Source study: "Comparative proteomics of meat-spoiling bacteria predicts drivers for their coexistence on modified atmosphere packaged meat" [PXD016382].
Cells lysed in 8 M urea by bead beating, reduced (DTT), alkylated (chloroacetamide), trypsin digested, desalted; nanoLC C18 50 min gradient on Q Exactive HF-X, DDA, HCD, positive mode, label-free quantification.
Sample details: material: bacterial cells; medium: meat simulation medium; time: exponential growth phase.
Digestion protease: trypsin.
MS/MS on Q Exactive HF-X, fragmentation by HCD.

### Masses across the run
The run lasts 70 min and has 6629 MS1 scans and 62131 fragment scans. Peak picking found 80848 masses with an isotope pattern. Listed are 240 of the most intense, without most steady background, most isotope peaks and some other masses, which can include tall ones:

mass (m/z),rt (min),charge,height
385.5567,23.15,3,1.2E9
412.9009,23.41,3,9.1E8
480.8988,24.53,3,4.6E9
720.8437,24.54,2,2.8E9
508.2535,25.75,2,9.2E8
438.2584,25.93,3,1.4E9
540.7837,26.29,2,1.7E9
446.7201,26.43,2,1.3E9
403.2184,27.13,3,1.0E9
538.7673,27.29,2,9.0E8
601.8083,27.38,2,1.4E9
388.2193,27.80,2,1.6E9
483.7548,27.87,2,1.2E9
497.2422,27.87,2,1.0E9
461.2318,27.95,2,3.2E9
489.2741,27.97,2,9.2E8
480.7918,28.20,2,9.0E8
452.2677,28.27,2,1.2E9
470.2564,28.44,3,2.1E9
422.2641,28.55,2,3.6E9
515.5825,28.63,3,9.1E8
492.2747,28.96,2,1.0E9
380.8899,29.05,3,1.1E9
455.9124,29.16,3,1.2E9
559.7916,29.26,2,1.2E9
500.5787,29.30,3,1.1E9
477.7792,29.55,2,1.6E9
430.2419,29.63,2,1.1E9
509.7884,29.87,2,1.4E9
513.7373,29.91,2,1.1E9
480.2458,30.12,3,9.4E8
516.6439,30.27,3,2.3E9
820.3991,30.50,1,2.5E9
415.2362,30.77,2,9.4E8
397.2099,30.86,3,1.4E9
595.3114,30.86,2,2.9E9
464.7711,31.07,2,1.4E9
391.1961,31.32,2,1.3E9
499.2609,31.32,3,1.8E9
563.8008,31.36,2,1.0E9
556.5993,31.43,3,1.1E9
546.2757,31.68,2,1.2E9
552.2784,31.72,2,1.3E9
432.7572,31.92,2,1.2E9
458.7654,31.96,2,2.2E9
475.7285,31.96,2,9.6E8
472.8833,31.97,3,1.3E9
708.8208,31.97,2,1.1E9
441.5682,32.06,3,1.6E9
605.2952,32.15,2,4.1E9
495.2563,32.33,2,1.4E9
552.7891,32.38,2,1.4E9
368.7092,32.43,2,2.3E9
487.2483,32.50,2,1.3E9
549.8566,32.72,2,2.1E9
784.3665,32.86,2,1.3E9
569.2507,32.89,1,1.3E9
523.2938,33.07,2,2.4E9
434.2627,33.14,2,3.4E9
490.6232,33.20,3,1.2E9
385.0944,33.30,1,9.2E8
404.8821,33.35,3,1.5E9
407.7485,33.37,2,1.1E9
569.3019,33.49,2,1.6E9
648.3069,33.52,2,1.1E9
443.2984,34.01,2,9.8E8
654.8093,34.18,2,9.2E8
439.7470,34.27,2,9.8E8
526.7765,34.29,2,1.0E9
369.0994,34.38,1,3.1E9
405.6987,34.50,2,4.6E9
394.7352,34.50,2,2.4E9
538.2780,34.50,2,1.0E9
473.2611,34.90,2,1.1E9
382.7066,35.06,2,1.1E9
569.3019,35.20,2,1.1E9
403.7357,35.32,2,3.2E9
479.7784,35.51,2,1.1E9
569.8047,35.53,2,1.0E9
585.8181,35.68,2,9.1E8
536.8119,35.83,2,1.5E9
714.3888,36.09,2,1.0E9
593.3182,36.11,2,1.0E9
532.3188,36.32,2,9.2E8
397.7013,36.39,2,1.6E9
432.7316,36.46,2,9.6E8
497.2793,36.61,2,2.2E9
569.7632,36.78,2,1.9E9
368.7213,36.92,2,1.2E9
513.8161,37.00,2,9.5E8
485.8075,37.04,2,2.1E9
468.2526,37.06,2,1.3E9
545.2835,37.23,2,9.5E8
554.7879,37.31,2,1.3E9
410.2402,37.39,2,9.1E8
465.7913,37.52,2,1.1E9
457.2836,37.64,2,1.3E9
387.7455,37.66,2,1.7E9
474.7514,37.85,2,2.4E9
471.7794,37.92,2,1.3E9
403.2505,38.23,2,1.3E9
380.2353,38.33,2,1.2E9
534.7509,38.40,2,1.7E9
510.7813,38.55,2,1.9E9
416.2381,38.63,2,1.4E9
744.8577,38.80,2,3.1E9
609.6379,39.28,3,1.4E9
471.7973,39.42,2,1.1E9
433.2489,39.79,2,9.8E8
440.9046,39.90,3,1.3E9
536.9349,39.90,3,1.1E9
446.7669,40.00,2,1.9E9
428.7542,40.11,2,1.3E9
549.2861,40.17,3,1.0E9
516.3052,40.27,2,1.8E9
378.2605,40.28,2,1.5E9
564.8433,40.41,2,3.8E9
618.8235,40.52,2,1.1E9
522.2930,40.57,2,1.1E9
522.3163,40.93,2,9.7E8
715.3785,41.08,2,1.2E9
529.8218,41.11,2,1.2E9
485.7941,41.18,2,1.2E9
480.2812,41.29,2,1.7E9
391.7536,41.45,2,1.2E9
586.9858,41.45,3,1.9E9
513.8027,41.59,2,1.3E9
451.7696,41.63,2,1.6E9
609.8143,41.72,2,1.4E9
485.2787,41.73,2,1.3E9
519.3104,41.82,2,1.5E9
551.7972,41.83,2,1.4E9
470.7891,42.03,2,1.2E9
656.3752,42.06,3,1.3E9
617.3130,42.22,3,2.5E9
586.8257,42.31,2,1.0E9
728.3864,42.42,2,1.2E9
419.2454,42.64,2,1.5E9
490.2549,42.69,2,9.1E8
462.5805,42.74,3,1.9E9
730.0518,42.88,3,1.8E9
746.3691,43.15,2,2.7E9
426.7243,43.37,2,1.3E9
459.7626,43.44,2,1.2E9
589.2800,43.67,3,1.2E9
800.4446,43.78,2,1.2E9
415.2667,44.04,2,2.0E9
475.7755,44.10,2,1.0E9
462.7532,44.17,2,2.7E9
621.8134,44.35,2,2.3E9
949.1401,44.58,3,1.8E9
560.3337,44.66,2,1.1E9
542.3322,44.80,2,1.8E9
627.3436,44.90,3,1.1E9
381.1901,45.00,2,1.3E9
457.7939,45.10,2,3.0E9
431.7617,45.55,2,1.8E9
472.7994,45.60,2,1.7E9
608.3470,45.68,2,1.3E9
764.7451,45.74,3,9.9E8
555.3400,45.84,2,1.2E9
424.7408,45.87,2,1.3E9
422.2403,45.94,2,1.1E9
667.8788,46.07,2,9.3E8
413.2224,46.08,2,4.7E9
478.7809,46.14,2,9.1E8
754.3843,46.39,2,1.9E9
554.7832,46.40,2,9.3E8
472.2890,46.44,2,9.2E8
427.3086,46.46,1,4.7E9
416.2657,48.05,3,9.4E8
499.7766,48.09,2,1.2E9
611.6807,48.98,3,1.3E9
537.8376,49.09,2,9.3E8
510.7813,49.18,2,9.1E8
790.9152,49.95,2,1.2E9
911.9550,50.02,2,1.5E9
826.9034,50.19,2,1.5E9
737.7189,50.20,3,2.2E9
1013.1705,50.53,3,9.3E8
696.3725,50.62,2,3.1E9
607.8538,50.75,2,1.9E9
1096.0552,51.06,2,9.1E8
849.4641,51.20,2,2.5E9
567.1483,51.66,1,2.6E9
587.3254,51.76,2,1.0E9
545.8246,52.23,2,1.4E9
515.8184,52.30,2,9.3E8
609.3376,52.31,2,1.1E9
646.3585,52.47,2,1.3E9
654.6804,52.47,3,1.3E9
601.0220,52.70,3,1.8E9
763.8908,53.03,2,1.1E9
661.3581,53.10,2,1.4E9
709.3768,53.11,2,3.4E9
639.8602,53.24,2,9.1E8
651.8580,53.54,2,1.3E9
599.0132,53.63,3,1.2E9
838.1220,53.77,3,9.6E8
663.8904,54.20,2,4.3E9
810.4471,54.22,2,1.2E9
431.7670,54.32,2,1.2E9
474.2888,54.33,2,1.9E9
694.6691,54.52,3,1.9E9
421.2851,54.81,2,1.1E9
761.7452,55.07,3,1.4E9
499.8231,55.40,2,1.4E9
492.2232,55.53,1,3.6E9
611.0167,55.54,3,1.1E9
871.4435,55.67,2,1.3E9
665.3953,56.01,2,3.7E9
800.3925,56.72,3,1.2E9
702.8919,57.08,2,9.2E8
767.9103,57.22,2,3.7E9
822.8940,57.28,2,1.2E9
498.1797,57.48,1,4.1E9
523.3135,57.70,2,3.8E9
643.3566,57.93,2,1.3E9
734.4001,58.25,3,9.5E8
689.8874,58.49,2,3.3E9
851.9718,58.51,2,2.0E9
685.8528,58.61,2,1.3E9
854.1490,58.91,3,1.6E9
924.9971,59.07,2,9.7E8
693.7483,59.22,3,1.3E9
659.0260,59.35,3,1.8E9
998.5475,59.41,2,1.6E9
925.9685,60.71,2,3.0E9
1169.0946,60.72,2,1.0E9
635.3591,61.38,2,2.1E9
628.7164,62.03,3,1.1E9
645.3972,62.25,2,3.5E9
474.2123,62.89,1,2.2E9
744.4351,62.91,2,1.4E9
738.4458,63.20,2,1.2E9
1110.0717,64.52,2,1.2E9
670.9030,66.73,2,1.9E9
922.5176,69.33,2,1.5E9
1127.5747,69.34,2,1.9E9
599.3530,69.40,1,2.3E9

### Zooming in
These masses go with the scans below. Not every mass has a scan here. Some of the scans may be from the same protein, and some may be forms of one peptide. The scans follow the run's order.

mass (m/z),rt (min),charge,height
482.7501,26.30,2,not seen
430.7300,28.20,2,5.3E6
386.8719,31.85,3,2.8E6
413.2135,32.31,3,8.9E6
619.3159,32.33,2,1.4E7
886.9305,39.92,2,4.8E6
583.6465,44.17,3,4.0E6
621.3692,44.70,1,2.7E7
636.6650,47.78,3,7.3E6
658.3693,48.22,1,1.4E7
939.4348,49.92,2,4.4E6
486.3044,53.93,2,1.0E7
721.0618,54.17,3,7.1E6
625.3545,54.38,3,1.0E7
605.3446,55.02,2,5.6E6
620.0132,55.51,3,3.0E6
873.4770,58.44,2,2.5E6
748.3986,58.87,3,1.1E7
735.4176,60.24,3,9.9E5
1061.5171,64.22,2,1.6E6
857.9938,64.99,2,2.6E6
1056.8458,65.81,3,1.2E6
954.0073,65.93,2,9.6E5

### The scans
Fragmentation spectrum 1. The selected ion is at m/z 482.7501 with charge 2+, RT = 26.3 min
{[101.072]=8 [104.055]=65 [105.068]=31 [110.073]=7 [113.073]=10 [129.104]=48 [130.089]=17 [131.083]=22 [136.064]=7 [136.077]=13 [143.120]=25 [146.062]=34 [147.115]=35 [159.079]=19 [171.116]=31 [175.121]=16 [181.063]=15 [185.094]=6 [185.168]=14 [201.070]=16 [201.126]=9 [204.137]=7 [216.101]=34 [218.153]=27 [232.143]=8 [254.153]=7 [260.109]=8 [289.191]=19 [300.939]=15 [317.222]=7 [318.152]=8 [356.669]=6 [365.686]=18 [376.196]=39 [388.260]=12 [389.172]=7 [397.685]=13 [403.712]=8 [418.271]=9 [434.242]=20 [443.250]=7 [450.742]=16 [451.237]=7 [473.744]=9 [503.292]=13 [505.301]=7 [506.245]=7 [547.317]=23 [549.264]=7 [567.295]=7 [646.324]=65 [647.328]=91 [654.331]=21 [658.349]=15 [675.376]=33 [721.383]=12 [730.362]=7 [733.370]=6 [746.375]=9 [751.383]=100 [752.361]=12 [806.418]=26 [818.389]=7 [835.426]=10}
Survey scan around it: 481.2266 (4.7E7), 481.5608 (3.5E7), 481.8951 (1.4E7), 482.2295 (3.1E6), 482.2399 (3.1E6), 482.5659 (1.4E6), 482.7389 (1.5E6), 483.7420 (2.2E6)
Ranking:
  GTMQETVAK (99%)
Fragment annotation: y1 = 147.115, y2 = 218.153, y3 = 317.222, y4 = 418.271, y5 = 547.317, y6 = 675.376, y7 = 806.418, y7++ = 403.712, b2 = 159.079, b8 = 818.389, y1-H2O = 129.104, y1-NH3 = 130.089, y2-NH3 = 201.126, y6-NH3 = 658.349, a2 = 131.083, prec-H2O++ = 473.744, immonium Q = 101.072, immonium M = 104.055

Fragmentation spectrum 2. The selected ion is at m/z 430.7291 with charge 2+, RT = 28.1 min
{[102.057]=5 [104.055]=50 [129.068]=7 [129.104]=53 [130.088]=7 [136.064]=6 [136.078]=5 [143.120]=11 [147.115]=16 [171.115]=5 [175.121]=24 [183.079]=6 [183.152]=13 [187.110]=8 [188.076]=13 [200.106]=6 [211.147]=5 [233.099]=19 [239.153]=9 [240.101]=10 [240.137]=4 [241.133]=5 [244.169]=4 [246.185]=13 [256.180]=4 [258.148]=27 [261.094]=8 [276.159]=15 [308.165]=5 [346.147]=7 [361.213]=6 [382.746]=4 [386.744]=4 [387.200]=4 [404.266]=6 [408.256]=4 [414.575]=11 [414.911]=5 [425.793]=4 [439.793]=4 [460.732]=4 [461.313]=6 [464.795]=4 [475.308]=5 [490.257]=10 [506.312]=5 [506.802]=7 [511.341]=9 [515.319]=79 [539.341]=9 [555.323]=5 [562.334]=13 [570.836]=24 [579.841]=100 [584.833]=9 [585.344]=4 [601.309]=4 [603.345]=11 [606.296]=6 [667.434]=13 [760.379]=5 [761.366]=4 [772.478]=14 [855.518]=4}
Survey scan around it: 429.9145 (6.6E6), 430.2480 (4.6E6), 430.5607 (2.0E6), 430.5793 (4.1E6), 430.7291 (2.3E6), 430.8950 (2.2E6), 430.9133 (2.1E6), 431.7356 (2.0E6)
Ranking:
  EQIEDVK (90%)
Fragment annotation: y1 = 147.115, y2 = 246.185, y3 = 361.213, y4 = 490.257, y5 = 603.345, y1-H2O = 129.104, y1-NH3 = 130.088, b2-H2O = 240.101, a1 = 102.057

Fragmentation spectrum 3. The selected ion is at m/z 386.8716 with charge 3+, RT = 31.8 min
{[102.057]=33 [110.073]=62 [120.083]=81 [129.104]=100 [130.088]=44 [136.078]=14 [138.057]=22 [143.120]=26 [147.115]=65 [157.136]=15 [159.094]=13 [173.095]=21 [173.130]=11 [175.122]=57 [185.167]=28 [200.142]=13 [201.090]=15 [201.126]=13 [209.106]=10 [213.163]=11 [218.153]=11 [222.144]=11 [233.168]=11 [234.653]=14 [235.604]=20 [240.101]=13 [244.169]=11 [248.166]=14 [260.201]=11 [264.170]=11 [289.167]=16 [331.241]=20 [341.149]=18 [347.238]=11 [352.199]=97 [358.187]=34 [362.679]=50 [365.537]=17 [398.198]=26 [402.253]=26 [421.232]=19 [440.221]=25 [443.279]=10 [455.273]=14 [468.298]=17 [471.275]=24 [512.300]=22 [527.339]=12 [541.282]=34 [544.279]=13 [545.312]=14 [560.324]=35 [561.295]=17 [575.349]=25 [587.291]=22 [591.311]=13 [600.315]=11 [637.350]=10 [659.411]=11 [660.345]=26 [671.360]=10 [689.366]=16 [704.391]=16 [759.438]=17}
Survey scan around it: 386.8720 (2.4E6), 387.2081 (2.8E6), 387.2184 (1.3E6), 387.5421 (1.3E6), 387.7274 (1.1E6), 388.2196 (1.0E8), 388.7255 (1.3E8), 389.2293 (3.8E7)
Ranking:
  AM(+15.99)VHIDEVTK (90%)
Fragment annotation: y1 = 147.115, y6 = 704.391, y7++ = 421.232, y9++ = 544.279, y1-NH3 = 130.088, immonium H = 110.073

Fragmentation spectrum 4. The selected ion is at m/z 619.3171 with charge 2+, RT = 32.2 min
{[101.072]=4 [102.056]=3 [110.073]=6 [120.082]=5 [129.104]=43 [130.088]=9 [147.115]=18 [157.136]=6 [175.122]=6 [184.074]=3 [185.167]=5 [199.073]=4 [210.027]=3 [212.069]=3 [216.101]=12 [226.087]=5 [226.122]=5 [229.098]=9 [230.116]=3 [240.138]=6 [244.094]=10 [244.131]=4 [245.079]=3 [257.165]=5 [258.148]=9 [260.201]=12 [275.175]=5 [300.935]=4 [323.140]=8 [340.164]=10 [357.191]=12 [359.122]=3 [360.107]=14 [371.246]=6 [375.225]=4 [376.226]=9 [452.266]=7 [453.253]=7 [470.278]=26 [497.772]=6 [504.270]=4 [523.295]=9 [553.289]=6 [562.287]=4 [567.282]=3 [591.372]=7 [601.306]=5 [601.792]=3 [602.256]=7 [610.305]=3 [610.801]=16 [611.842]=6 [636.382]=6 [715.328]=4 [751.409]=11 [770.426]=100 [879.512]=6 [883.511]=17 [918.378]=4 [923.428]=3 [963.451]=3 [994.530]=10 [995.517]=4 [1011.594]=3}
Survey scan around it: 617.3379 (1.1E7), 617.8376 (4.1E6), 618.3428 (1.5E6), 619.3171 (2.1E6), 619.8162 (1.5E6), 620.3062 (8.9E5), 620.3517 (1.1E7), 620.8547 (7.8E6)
Ranking:
  NEDKDIFTQK (99%)
Fragment annotation: y1 = 147.115, y2 = 275.175, y3 = 376.226, y4 = 523.295, y5 = 636.382, y6 = 751.409, y7 = 879.512, y8 = 994.530, y8++ = 497.772, y9++ = 562.287, b2 = 244.094, b3 = 359.122, b5 = 602.256, b6 = 715.328, b8 = 963.451, y1-H2O = 129.104, y1-NH3 = 130.088, y2-H2O = 257.165, y2-NH3 = 258.148, y9-H2O++ = 553.289, b2-H2O = 226.087, a2 = 216.101, prec-H2O++ = 610.305, prec-NH3++ = 610.801, immonium Q = 101.072, immonium E = 102.056, immonium F = 120.082

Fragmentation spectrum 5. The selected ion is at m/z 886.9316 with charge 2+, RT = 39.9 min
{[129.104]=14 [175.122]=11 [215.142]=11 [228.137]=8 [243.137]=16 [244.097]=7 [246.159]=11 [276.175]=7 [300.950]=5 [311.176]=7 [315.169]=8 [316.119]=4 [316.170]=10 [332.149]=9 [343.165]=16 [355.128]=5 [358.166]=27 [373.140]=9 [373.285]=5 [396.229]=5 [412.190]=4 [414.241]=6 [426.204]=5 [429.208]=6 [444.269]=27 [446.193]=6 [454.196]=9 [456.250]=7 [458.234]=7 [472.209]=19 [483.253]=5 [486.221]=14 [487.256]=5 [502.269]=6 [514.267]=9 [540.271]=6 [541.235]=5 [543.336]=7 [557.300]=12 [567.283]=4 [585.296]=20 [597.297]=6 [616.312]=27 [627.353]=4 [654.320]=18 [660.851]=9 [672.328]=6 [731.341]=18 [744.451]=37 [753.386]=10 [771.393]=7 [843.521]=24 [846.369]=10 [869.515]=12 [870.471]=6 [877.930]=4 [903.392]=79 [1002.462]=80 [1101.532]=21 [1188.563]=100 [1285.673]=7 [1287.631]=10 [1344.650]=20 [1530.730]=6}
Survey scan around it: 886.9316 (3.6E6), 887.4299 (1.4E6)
Ranking:
  IEDAGVSVVGDDGGPTER (99%)
Fragment annotation: y1 = 175.122, y4 = 502.269, y6 = 616.312, y7 = 731.341, y8 = 846.369, y9 = 903.392, y10 = 1002.462, y11 = 1101.532, y12 = 1188.563, y13 = 1287.631, y14 = 1344.650, y16 = 1530.730, b2 = 243.137, b3 = 358.166, b4 = 429.208, b5 = 486.221, b6 = 585.296, b7 = 672.328, b8 = 771.393, b9 = 870.471, b6-H2O = 567.283, b7-H2O = 654.320, b8-H2O = 753.386, a2 = 215.142, a6 = 557.300, prec-H2O++ = 877.930, internal AGV = 228.137, internal DAG = 244.097, internal AGVS = 315.169, internal EDA = 316.119, internal DAGV = 343.165, internal EDAG = 373.140

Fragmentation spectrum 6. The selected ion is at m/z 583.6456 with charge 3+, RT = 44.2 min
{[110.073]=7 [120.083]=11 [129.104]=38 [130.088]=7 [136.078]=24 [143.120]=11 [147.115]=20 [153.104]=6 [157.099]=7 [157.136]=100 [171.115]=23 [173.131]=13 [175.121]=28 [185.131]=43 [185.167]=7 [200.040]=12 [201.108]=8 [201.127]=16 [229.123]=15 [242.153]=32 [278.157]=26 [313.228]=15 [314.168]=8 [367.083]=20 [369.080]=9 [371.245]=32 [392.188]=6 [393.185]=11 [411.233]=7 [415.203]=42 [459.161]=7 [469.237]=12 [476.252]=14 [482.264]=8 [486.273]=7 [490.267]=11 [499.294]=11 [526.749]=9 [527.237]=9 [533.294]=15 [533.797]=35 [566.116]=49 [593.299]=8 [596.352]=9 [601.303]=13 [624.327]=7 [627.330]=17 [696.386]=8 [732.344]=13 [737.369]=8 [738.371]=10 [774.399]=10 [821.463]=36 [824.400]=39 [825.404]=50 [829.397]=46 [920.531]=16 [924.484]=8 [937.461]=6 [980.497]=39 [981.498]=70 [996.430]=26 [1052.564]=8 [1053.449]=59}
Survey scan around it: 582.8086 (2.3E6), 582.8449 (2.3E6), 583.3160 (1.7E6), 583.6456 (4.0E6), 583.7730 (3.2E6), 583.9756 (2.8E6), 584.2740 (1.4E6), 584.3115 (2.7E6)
Ranking:
  KADLAPPAGVPMDDPVR (99%)
Fragment annotation: y1 = 175.121, y3 = 371.245, y4 = 486.273, y5 = 601.303, y6 = 732.344, y7 = 829.397, y7++ = 415.203, b5 = 499.294, b6 = 596.352, b9 = 821.463, b9++ = 411.233, b10 = 920.531, b15++ = 738.371, b5-NH3 = 482.264, internal PMDD = 459.161
Looks chimeric with: AIGVSNFSVDR (2+), giving b2 = 185.131, b3 = 242.153, y4 = 476.252, y6 = 737.369, y7 = 824.400, y9 = 980.497

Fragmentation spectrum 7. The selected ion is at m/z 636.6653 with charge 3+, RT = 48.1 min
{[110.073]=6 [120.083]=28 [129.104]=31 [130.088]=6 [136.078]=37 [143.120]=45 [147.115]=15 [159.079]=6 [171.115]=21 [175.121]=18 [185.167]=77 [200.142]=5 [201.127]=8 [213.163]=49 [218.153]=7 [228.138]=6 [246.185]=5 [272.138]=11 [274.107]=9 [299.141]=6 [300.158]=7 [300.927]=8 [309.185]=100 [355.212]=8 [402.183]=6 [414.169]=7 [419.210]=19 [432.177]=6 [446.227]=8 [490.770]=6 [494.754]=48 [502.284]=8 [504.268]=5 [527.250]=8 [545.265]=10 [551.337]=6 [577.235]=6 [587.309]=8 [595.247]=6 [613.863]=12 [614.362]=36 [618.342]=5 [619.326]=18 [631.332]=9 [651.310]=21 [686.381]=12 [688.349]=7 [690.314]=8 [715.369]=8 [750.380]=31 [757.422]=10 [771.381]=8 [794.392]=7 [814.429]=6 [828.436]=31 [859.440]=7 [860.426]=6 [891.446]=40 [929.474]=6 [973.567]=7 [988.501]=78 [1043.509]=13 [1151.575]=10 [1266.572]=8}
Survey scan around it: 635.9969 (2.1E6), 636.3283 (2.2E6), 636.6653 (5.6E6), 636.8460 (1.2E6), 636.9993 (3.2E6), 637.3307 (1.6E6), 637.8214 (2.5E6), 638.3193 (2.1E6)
Ranking:
  LVIGTSADYPPYEFHAK (99%)
Fragment annotation: y1 = 147.115, y2 = 218.153, y3 = 355.212, y4 = 502.284, y5 = 631.332, y6 = 794.392, y7 = 891.446, y7++ = 446.227, y8 = 988.501, y8++ = 494.754, y9 = 1151.575, b2 = 213.163, b8 = 757.422, y1-H2O = 129.104, y1-NH3 = 130.088, y2-H2O = 200.142, y2-NH3 = 201.127, a2 = 185.167, internal IG-CO = 143.120, internal GT = 159.079, internal IG = 171.115, internal SAD = 274.107, immonium H = 110.073, immonium F = 120.083, immonium Y = 136.078

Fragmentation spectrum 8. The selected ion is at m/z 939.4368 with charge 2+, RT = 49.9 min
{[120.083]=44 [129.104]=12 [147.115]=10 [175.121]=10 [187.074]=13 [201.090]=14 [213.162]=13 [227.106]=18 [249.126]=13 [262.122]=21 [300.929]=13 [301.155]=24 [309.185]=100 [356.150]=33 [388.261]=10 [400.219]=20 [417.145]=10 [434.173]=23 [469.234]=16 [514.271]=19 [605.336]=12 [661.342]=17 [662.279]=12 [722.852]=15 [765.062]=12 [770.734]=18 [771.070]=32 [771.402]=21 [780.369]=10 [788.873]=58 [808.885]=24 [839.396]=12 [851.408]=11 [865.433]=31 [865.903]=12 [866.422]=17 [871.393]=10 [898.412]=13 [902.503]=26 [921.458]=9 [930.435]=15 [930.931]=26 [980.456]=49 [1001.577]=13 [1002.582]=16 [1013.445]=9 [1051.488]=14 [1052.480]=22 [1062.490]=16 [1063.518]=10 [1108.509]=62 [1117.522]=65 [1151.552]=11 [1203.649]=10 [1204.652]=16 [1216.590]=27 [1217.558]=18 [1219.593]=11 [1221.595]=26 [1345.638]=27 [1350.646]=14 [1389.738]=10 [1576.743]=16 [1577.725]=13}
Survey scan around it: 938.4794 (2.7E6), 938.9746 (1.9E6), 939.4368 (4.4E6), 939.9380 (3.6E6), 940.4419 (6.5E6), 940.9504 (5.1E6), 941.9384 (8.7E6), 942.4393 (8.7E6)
Ranking:
  EATPEELGAEMDLSTER (99%)
Fragment annotation: y1 = 175.121, y5 = 605.336, y7 = 851.408, y8 = 980.456, y9 = 1051.488, y10 = 1108.509, y11 = 1221.595, y12 = 1350.646, y14 = 1576.743, y14++ = 788.873, y15++ = 839.396, b2 = 201.090, y14-NH3++ = 780.369, y16-H2O++ = 865.903, prec-H2O++ = 930.435, prec-NH3++ = 930.931, internal PEE = 356.150, internal PEEL = 469.234

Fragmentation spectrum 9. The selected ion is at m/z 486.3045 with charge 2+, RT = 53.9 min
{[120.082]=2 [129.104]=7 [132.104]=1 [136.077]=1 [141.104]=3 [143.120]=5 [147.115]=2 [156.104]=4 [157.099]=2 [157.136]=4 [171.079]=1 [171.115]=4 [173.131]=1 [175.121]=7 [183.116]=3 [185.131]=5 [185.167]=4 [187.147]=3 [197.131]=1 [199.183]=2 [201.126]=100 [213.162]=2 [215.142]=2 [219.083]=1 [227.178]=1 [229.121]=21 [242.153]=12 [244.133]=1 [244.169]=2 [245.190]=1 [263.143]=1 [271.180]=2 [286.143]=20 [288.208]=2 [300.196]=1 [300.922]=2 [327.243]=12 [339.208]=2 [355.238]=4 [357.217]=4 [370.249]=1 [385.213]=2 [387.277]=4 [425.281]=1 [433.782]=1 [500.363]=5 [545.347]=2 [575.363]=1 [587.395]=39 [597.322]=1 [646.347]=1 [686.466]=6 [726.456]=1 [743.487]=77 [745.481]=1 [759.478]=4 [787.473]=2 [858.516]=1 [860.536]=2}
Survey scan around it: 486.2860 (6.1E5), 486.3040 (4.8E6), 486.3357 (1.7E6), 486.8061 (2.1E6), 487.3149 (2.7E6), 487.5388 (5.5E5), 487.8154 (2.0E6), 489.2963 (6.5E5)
Ranking:
  DIGVSLVIR (99%)
Fragment annotation: y1 = 175.121, y2 = 288.208, y3 = 387.277, y4 = 500.363, y5 = 587.395, y6 = 686.466, y7 = 743.487, b2 = 229.121, b3 = 286.143, b4 = 385.213, y2-NH3 = 271.180, y3-NH3 = 370.249, y7-NH3 = 726.456, a2 = 201.126, a4 = 357.217, internal GV-CO = 129.104, internal IG-CO = 143.120, internal GV = 157.099, internal IG = 171.115, internal LV-CO = 185.167, internal LV = 213.162, internal GVS = 244.133, internal VSL = 300.196

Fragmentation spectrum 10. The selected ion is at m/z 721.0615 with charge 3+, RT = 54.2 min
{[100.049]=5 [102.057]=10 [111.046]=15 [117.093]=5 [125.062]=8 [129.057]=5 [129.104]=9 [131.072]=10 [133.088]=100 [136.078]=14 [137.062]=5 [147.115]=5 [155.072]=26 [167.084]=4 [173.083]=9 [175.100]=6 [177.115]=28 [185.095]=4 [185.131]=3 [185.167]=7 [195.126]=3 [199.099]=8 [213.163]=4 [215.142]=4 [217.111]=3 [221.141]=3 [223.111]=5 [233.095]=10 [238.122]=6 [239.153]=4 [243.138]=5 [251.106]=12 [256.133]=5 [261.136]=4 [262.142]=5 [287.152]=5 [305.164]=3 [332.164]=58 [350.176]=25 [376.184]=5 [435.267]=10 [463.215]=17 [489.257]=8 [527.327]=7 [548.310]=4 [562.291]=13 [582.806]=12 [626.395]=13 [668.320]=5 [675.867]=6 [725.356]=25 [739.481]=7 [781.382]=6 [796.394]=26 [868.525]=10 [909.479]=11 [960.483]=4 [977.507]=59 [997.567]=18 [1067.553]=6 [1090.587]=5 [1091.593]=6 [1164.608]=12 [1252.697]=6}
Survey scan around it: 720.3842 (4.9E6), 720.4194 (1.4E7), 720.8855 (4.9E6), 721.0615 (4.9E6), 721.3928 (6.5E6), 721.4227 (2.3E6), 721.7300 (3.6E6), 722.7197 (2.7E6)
Ranking:
  KIDGIVLEEPSALAYVSNDK (99%)
Fragment annotation: y1 = 147.115, y2 = 262.142, y3 = 376.184, y5 = 562.291, y6 = 725.356, y7 = 796.394, y8 = 909.479, y10 = 1067.553, y11 = 1164.608, y11++ = 582.806, b5 = 527.327, b6 = 626.395, b7 = 739.481, b8 = 868.525, b9 = 997.567, b12 = 1252.697, y1-H2O = 129.104, y4-H2O++ = 223.111, internal PSA-H2O = 238.122, internal PSA = 256.133, immonium E = 102.057, immonium Y = 136.078
Looks chimeric with: YSVIPVLDNEYK (2+), giving b2 = 251.106, b3 = 350.176, y6 = 781.382, y8 = 977.507, y9 = 1090.587

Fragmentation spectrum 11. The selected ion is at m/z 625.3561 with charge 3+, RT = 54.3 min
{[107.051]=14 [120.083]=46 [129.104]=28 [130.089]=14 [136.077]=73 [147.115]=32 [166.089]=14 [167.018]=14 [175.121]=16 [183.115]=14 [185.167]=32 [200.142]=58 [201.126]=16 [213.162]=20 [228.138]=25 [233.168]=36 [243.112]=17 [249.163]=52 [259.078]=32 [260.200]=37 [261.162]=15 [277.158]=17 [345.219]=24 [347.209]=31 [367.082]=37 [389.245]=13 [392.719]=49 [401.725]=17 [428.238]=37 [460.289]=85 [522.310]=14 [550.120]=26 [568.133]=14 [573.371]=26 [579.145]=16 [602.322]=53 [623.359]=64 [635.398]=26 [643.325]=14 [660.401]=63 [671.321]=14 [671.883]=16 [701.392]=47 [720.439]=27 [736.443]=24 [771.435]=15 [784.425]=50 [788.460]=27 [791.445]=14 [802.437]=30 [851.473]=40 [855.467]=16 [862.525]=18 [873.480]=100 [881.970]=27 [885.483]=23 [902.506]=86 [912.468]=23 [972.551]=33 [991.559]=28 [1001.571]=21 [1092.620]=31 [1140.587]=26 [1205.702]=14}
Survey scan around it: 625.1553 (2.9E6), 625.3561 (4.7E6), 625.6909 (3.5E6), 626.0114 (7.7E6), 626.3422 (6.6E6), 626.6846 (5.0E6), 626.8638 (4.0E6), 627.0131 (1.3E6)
Ranking:
  KGSESLVTAVNQSIAEIK (99%)
Fragment annotation: y1 = 147.115, y2 = 260.200, y3 = 389.245, y5 = 573.371, y6 = 660.401, y7 = 788.460, y8 = 902.506, y9 = 1001.571, b6 = 602.322, b7 = 701.392, b8 = 802.437, b8++ = 401.725, b9 = 873.480, b10 = 972.551, y1-H2O = 129.104, y1-NH3 = 130.089, y7-NH3 = 771.435, y8-NH3 = 885.483, b8-H2O = 784.425, b8-H2O++ = 392.719, b9-H2O = 855.467, b9-H2O++ = 428.238
Looks chimeric with: IYEQHLGAIDLYLTAR (3+), giving y1 = 175.121, b2 = 277.158, y3 = 347.209, y5 = 623.359, b5 = 671.321, y6 = 736.443, y7 = 851.473, b8 = 912.468, y10 = 1092.620, b10 = 1140.587, y11 = 1205.702

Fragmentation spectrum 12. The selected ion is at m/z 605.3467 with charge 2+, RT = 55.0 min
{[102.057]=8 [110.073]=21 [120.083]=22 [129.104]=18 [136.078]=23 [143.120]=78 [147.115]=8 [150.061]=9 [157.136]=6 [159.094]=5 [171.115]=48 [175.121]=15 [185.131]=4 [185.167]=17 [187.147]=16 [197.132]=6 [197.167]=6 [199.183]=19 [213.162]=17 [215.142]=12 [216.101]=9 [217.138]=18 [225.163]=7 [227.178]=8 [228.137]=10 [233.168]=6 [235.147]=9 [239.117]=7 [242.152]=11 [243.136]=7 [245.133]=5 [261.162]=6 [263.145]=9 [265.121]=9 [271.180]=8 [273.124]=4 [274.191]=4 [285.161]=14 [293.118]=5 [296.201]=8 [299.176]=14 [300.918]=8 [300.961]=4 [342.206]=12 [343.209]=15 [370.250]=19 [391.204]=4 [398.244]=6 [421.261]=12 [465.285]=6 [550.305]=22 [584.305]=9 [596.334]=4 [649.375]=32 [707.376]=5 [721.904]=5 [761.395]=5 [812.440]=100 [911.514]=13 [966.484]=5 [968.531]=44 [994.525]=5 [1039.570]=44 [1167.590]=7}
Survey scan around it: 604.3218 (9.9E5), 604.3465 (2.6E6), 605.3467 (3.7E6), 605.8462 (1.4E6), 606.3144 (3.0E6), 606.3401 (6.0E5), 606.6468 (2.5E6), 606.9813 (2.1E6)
Ranking:
  GIAGVYVEFVR (99%)
Fragment annotation: y1 = 175.121, y2 = 274.191, y3 = 421.261, y4 = 550.305, y5 = 649.375, y6 = 812.440, y7 = 911.514, y8 = 968.531, y9 = 1039.570, b2 = 171.115, b3 = 242.152, b4 = 299.176, b5 = 398.244, a2 = 143.120, a4 = 271.180, a5 = 370.250, prec-H2O++ = 596.334, internal IA-CO = 157.136, internal IA = 185.131, internal AGV = 228.137, internal VY-CO = 235.147, internal VY = 263.145, internal AGVY = 391.204, immonium E = 102.057, immonium F = 120.083, immonium Y = 136.078

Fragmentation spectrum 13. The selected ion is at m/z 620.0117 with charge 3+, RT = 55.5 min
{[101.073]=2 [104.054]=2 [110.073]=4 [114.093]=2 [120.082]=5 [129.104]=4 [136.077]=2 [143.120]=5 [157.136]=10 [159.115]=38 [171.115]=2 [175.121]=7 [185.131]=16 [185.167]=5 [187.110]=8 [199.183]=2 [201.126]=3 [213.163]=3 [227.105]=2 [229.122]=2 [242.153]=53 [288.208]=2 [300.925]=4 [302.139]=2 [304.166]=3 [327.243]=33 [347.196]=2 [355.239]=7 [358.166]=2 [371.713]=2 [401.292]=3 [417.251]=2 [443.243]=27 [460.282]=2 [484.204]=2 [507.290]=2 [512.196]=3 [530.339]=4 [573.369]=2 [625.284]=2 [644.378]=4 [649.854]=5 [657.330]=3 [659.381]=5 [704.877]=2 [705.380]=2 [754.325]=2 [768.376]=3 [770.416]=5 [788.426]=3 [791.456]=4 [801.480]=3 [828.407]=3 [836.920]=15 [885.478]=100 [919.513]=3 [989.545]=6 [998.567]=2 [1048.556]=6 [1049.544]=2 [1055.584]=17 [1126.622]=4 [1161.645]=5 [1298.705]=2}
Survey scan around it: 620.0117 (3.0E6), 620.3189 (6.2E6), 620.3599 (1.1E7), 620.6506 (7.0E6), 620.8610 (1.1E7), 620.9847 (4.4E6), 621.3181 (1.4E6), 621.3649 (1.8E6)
Ranking:
  LDGKDQIVGMDILIAEK (90%)
Fragment annotation: y3 = 347.196, y4 = 460.282, y5 = 573.369, y7 = 801.480, y9 = 989.545, b2 = 229.122, b6 = 657.330, b7 = 770.416, y1-H2O = 129.104, a2 = 201.126, immonium Q = 101.073, immonium M = 104.054
Looks chimeric with: LAGLPEELLER (2+), giving y1 = 175.121, b2 = 185.131, b3 = 242.153, y2 = 304.166, b4 = 355.239, y3 = 417.251, y4 = 530.339, y5 = 659.381, y6 = 788.426, y7 = 885.478, y8 = 998.567, y9 = 1055.584, y10 = 1126.622

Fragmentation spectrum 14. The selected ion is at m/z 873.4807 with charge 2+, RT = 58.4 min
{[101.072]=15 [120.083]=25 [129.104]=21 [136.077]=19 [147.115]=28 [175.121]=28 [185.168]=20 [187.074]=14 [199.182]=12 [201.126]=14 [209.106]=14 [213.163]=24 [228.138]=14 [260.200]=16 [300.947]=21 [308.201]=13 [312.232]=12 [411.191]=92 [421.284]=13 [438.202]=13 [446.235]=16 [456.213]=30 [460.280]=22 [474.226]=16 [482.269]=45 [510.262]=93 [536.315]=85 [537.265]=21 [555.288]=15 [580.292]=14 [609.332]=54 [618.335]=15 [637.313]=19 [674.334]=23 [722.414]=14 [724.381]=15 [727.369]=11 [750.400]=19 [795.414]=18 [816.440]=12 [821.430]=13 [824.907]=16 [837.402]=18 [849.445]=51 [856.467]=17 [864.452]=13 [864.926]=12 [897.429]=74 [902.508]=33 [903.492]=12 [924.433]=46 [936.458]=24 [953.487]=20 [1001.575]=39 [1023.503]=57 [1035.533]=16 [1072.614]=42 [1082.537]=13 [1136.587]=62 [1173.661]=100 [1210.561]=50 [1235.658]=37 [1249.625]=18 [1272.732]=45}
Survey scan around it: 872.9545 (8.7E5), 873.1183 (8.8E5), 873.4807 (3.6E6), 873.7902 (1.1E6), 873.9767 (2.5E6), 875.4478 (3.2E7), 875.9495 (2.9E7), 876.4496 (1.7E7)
Against scan 11, this peptide measures about 128.10 Da lighter. Shared peaks include scan 11's y1, y2, y8 and y9. Moved by the same mass: scan 11's b6 to 474.226 (b5 here).
Ranking:
  GSESLVTAVNQSIAEIK (99%)
Fragment annotation: y1 = 147.115, y2 = 260.200, y4 = 460.280, y8 = 902.508, y9 = 1001.575, y10 = 1072.614, y11 = 1173.661, y12 = 1272.732, b5 = 474.226, y1-H2O = 129.104, b5-H2O = 456.213, b6-H2O = 555.288, b8-H2O = 727.369, immonium Q = 101.072

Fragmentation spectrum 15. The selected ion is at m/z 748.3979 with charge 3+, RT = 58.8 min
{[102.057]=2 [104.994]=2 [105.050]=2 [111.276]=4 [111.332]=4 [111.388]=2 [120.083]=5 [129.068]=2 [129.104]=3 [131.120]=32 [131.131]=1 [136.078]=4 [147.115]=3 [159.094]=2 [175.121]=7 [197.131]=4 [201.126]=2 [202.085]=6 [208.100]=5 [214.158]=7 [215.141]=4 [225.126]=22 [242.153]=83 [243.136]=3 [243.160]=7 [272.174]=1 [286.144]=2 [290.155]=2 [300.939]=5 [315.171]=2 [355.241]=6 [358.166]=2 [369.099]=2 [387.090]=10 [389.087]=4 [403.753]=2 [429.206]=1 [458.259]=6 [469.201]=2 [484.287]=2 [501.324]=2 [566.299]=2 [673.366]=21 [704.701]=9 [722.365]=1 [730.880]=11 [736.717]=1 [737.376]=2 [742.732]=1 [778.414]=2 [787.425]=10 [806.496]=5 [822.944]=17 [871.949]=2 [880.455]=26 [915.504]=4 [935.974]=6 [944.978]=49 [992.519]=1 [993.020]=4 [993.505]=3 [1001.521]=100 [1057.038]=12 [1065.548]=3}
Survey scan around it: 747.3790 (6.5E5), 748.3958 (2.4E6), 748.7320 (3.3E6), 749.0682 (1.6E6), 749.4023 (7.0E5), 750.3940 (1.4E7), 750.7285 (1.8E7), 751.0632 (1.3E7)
Ranking:
  LQIEDALDTLTDREENVLR (99%)
Fragment annotation: y1 = 175.121, y4 = 501.324, y7 = 915.504, y7++ = 458.259, y9++ = 566.299, y11++ = 673.366, y12++ = 730.880, y13++ = 787.425, y14++ = 822.944, y15++ = 880.455, y16++ = 944.978, y17++ = 1001.521, y18++ = 1065.548, b2 = 242.153, b3 = 355.241, b4 = 484.287, y12-NH3++ = 722.365, y13-H2O++ = 778.414, y16-H2O++ = 935.974, y17-H2O++ = 992.519, y18-NH3++ = 1057.038, b2-NH3 = 225.126, a2 = 214.158, internal TL-H2O = 197.131, internal TL = 215.141, internal IE = 243.136, internal IED = 358.166, internal IEDA = 429.206, immonium E = 102.057

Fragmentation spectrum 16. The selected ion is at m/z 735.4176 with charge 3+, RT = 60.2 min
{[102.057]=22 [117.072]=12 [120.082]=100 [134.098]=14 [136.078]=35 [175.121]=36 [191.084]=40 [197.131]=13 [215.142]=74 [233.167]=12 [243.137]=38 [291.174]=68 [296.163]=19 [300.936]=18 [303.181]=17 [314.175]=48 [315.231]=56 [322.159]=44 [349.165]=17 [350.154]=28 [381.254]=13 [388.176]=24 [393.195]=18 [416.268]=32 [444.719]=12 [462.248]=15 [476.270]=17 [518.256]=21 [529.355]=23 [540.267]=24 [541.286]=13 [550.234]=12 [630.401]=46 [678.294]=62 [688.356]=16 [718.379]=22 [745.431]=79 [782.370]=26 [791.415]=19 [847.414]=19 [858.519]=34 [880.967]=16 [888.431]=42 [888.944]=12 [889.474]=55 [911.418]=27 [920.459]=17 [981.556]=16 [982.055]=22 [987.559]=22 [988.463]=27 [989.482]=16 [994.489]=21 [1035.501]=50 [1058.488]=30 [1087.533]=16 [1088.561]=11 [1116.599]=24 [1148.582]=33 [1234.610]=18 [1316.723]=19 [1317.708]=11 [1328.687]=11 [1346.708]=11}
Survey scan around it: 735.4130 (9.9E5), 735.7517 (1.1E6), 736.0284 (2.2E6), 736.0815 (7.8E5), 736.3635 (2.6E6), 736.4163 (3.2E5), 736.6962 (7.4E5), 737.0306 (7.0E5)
Ranking:
  ELALPNHLTVEEIDTLIQR (90%)
Fragment annotation: y1 = 175.121, y2 = 303.181, y3 = 416.268, y4 = 529.355, y5 = 630.401, y6 = 745.431, y7 = 858.519, y8 = 987.559, y9 = 1116.599, y11 = 1316.723, y17++ = 981.556, b2 = 243.137, b3 = 314.175, b12 = 1346.708, y15-NH3++ = 880.967, b3-H2O = 296.163, a1 = 102.057, a2 = 215.142, internal PNH = 349.165, y17++ isotope = 982.055

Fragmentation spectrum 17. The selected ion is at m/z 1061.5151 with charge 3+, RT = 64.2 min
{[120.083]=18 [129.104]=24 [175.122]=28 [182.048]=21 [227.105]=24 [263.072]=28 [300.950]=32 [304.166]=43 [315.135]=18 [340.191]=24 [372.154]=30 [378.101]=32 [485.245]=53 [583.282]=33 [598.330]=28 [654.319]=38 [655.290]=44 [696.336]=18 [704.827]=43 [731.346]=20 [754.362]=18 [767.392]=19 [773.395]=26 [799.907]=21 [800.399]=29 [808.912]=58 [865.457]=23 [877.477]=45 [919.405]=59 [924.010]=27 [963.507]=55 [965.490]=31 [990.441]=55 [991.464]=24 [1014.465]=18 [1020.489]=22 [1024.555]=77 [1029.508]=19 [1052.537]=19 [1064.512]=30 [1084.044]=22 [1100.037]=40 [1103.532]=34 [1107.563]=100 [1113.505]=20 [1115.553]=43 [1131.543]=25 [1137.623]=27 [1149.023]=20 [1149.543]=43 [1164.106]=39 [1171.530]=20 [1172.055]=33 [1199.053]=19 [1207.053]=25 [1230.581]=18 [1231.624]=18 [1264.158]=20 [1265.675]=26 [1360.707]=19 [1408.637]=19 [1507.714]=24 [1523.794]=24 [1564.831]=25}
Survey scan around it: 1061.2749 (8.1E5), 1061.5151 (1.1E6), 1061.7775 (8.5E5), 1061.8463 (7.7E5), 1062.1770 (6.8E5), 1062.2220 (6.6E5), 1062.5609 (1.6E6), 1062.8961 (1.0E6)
Ranking:
  DM(+15.99)DYDSLLPALEAGKVDMVIAGMNPTDER (90%)
Fragment annotation: y1 = 175.122, y2 = 304.166, y6 = 731.346, y8 = 919.405, y9 = 990.441, y10 = 1103.532, y21++ = 1107.563, y22++ = 1164.106, y24++ = 1264.158, b2 = 263.072, b3 = 378.101

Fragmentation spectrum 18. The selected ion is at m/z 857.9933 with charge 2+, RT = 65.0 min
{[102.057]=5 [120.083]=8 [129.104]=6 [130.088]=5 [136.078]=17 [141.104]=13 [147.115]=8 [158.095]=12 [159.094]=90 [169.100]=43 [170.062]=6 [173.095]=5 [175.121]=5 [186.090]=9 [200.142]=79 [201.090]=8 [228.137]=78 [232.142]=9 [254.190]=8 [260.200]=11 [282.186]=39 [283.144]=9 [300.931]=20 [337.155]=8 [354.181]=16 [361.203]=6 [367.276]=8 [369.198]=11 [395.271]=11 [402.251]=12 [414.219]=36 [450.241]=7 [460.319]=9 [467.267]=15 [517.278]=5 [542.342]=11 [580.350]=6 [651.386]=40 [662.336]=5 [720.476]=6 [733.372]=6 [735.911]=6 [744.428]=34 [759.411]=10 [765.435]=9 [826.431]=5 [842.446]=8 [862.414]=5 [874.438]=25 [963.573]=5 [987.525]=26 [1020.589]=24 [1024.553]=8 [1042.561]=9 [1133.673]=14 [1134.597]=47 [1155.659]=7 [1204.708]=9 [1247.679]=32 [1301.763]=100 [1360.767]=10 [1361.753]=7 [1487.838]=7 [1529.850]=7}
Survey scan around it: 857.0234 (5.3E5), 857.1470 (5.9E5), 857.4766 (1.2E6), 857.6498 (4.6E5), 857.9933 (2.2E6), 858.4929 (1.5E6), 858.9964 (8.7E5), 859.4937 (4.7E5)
Ranking:
  NIWPALGNEFITVIK (99%)
Fragment annotation: y1 = 147.115, y2 = 260.200, y4 = 460.319, y6 = 720.476, y8 = 963.573, y9 = 1020.589, y10 = 1133.673, y11 = 1204.708, y12 = 1301.763, y12++ = 651.386, y13 = 1487.838, y13++ = 744.428, b2 = 228.137, b3 = 414.219, y1-H2O = 129.104, y1-NH3 = 130.088, y13-NH3++ = 735.911, a2 = 200.142, internal PA-CO = 141.104, internal PA = 169.100, internal PAL = 282.186, immonium E = 102.057, immonium F = 120.083, immonium W = 159.094
Looks chimeric with: NAPAIIFIDEIDAVGR (2+), giving y1 = 175.121, b2 = 186.090, y2 = 232.142, b3 = 283.144, b4 = 354.181, y4 = 402.251, b5 = 467.267, y5 = 517.278, b6 = 580.350, y7 = 759.411, y8 = 874.438, y9 = 987.525, y10 = 1134.597, y11 = 1247.679, y12 = 1360.767

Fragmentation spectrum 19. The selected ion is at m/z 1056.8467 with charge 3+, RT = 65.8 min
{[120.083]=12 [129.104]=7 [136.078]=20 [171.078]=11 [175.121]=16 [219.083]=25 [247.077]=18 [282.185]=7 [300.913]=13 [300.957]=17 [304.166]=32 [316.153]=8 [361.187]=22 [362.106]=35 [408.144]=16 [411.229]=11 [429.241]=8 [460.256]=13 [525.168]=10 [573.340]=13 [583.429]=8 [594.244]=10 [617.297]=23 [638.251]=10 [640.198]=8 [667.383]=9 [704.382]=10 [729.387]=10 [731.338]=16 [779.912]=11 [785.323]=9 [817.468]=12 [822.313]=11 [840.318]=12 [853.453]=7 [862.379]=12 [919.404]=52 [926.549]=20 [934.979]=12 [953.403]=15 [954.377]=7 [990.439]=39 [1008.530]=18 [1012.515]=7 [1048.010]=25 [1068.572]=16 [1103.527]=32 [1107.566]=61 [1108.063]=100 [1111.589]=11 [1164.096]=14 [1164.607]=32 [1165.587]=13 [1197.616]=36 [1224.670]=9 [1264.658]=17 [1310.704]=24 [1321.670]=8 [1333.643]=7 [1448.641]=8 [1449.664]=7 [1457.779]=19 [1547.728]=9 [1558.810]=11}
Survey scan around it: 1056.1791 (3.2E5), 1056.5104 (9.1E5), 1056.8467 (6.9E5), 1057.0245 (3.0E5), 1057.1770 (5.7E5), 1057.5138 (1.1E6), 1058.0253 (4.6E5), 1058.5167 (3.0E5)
Ranking:
  DMDYDSLLPALEAGKVDMVIAGMNPTDER picked at isotope +2 (99%)
Fragment annotation: y1 = 175.121, y2 = 304.166, y5 = 617.297, y6 = 731.338, y7 = 862.379, y8 = 919.404, y9 = 990.439, y10 = 1103.527, y12 = 1333.643, y14 = 1547.728, y21++ = 1107.566, y22++ = 1164.096, y25++ = 1321.670, b2 = 247.077, b3 = 362.106, b4 = 525.168, b5 = 640.198, b7 = 840.318, b8 = 953.403, b7-H2O = 822.313, a2 = 219.083, internal LPA = 282.185, internal DSL = 316.153, internal PALE = 411.229, internal DSLL = 429.241, immonium Y = 136.078, y21++ isotope = 1108.063, y22++ isotope = 1164.607

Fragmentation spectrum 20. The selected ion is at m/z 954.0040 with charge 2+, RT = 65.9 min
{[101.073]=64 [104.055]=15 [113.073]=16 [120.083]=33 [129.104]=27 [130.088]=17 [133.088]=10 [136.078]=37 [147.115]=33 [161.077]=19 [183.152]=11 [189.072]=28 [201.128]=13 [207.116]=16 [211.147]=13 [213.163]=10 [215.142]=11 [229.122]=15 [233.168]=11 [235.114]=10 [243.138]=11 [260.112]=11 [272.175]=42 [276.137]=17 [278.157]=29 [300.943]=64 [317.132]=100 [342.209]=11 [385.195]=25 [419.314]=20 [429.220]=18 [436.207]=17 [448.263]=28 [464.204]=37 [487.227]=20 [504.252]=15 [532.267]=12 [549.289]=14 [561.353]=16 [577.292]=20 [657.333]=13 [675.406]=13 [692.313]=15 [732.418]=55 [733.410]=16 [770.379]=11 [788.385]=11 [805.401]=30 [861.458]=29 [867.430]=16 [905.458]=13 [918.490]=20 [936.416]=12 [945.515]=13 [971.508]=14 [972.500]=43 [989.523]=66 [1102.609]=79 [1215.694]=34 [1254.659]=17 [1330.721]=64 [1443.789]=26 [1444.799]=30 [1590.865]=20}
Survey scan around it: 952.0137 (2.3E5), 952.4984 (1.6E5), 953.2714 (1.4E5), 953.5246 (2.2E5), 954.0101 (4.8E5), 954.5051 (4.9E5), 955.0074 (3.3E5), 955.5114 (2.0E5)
Ranking:
  GMQFLDLIQEGNLGLMK (70%)
  GMQFLDLIQEGNIGLMK (30%)
The sequence fits with Ile and with Leu.
Fragment annotation, assuming the first: y1 = 147.115, y2 = 278.157, y4 = 448.263, y5 = 561.353, y7 = 732.418, y8 = 861.458, y9 = 989.523, y10 = 1102.609, y11 = 1215.694, y12 = 1330.721, y14 = 1590.865, b2 = 189.072, b3 = 317.132, b4 = 464.204, b5 = 577.292, b6 = 692.313, b7 = 805.401, b8 = 918.490, y1-H2O = 129.104, y1-NH3 = 130.088, y9-H2O = 971.508, y9-NH3 = 972.500, b7-NH3 = 788.385, a2 = 161.077, a4 = 436.207, a5 = 549.289, internal LD-CO = 201.128, internal LD = 229.122, internal MQ = 260.112, internal QF = 276.137, internal LDL = 342.209, internal QFLD = 504.252, immonium Q = 101.073, immonium M = 104.055, immonium F = 120.083

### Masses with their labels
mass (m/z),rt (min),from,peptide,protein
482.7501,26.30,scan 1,GTMQETVAK,ABC transporter substrate-binding protein/permease (A0AAW9K7D5)
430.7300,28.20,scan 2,EQIEDVK,ABC transporter substrate-binding protein/permease (A0AAW9K7D5)
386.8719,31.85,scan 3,AM(+15.99)VHIDEVTK,rpoD
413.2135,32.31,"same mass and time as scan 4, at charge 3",NEDKDIFTQK,ABC transporter substrate-binding protein/permease (A0AAW9K7D5)
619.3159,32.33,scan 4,NEDKDIFTQK,ABC transporter substrate-binding protein/permease (A0AAW9K7D5)
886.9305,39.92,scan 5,IEDAGVSVVGDDGGPTER,rpoD
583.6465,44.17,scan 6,KADLAPPAGVPMDDPVR,rpoD
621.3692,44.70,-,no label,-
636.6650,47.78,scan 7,LVIGTSADYPPYEFHAK,ABC transporter substrate-binding protein/permease (A0AAW9K7D5)
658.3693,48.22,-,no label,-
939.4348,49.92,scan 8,EATPEELGAEMDLSTER,rpoD
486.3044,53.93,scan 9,DIGVSLVIR,ABC transporter substrate-binding protein/permease (A0AAW9K7D5)
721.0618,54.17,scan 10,KIDGIVLEEPSALAYVSNDK,ABC transporter substrate-binding protein/permease (A0AAW9K7D5)
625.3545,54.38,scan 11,KGSESLVTAVNQSIAEIK,ABC transporter substrate-binding protein/permease (A0AAW9K7D5)
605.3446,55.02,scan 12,GIAGVYVEFVR,ABC transporter substrate-binding protein/permease (A0AAW9K7D5)
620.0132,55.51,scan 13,LDGKDQIVGMDILIAEK,ABC transporter substrate-binding protein/permease (A0AAW9K7D5)
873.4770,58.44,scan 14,GSESLVTAVNQSIAEIK,ABC transporter substrate-binding protein/permease (A0AAW9K7D5)
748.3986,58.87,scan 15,LQIEDALDTLTDREENVLR,rpoD
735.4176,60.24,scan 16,ELALPNHLTVEEIDTLIQR,rpoD
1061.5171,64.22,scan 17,DM(+15.99)DYDSLLPALEAGKVDMVIAGMNPTDER,ABC transporter substrate-binding protein/permease (A0AAW9K7D5)
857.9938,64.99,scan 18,NIWPALGNEFITVIK,ABC transporter substrate-binding protein/permease (A0AAW9K7D5)
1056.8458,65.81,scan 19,DMDYDSLLPALEAGKVDMVIAGMNPTDER picked at isotope +2,ABC transporter substrate-binding protein/permease (A0AAW9K7D5)
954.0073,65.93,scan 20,GMQFLDLIQEGNLGLMK (I or L uncertain),rpoD

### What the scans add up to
- Scans 1, 2, 4, 7, 9, 10, 11, 12, 13, 14, 17, 18 and 19: 12 peptides of ABC transporter substrate-binding protein/permease (RAK27_05970, A0AAW9K7D5). These scans cover residues 42-75, 79-116, 137-146, 159-174, 192-211, 235-252, 328-338 and 418-432 of its 491 residues.
- Scans 3, 5, 6, 8, 15, 16 and 20: 7 peptides of RNA polymerase sigma factor SigA (rpoD, A0AAW9K4B5). These scans cover residues 27-73, 87-103, 157-173, 236-252 and 301-319 of its 370 residues.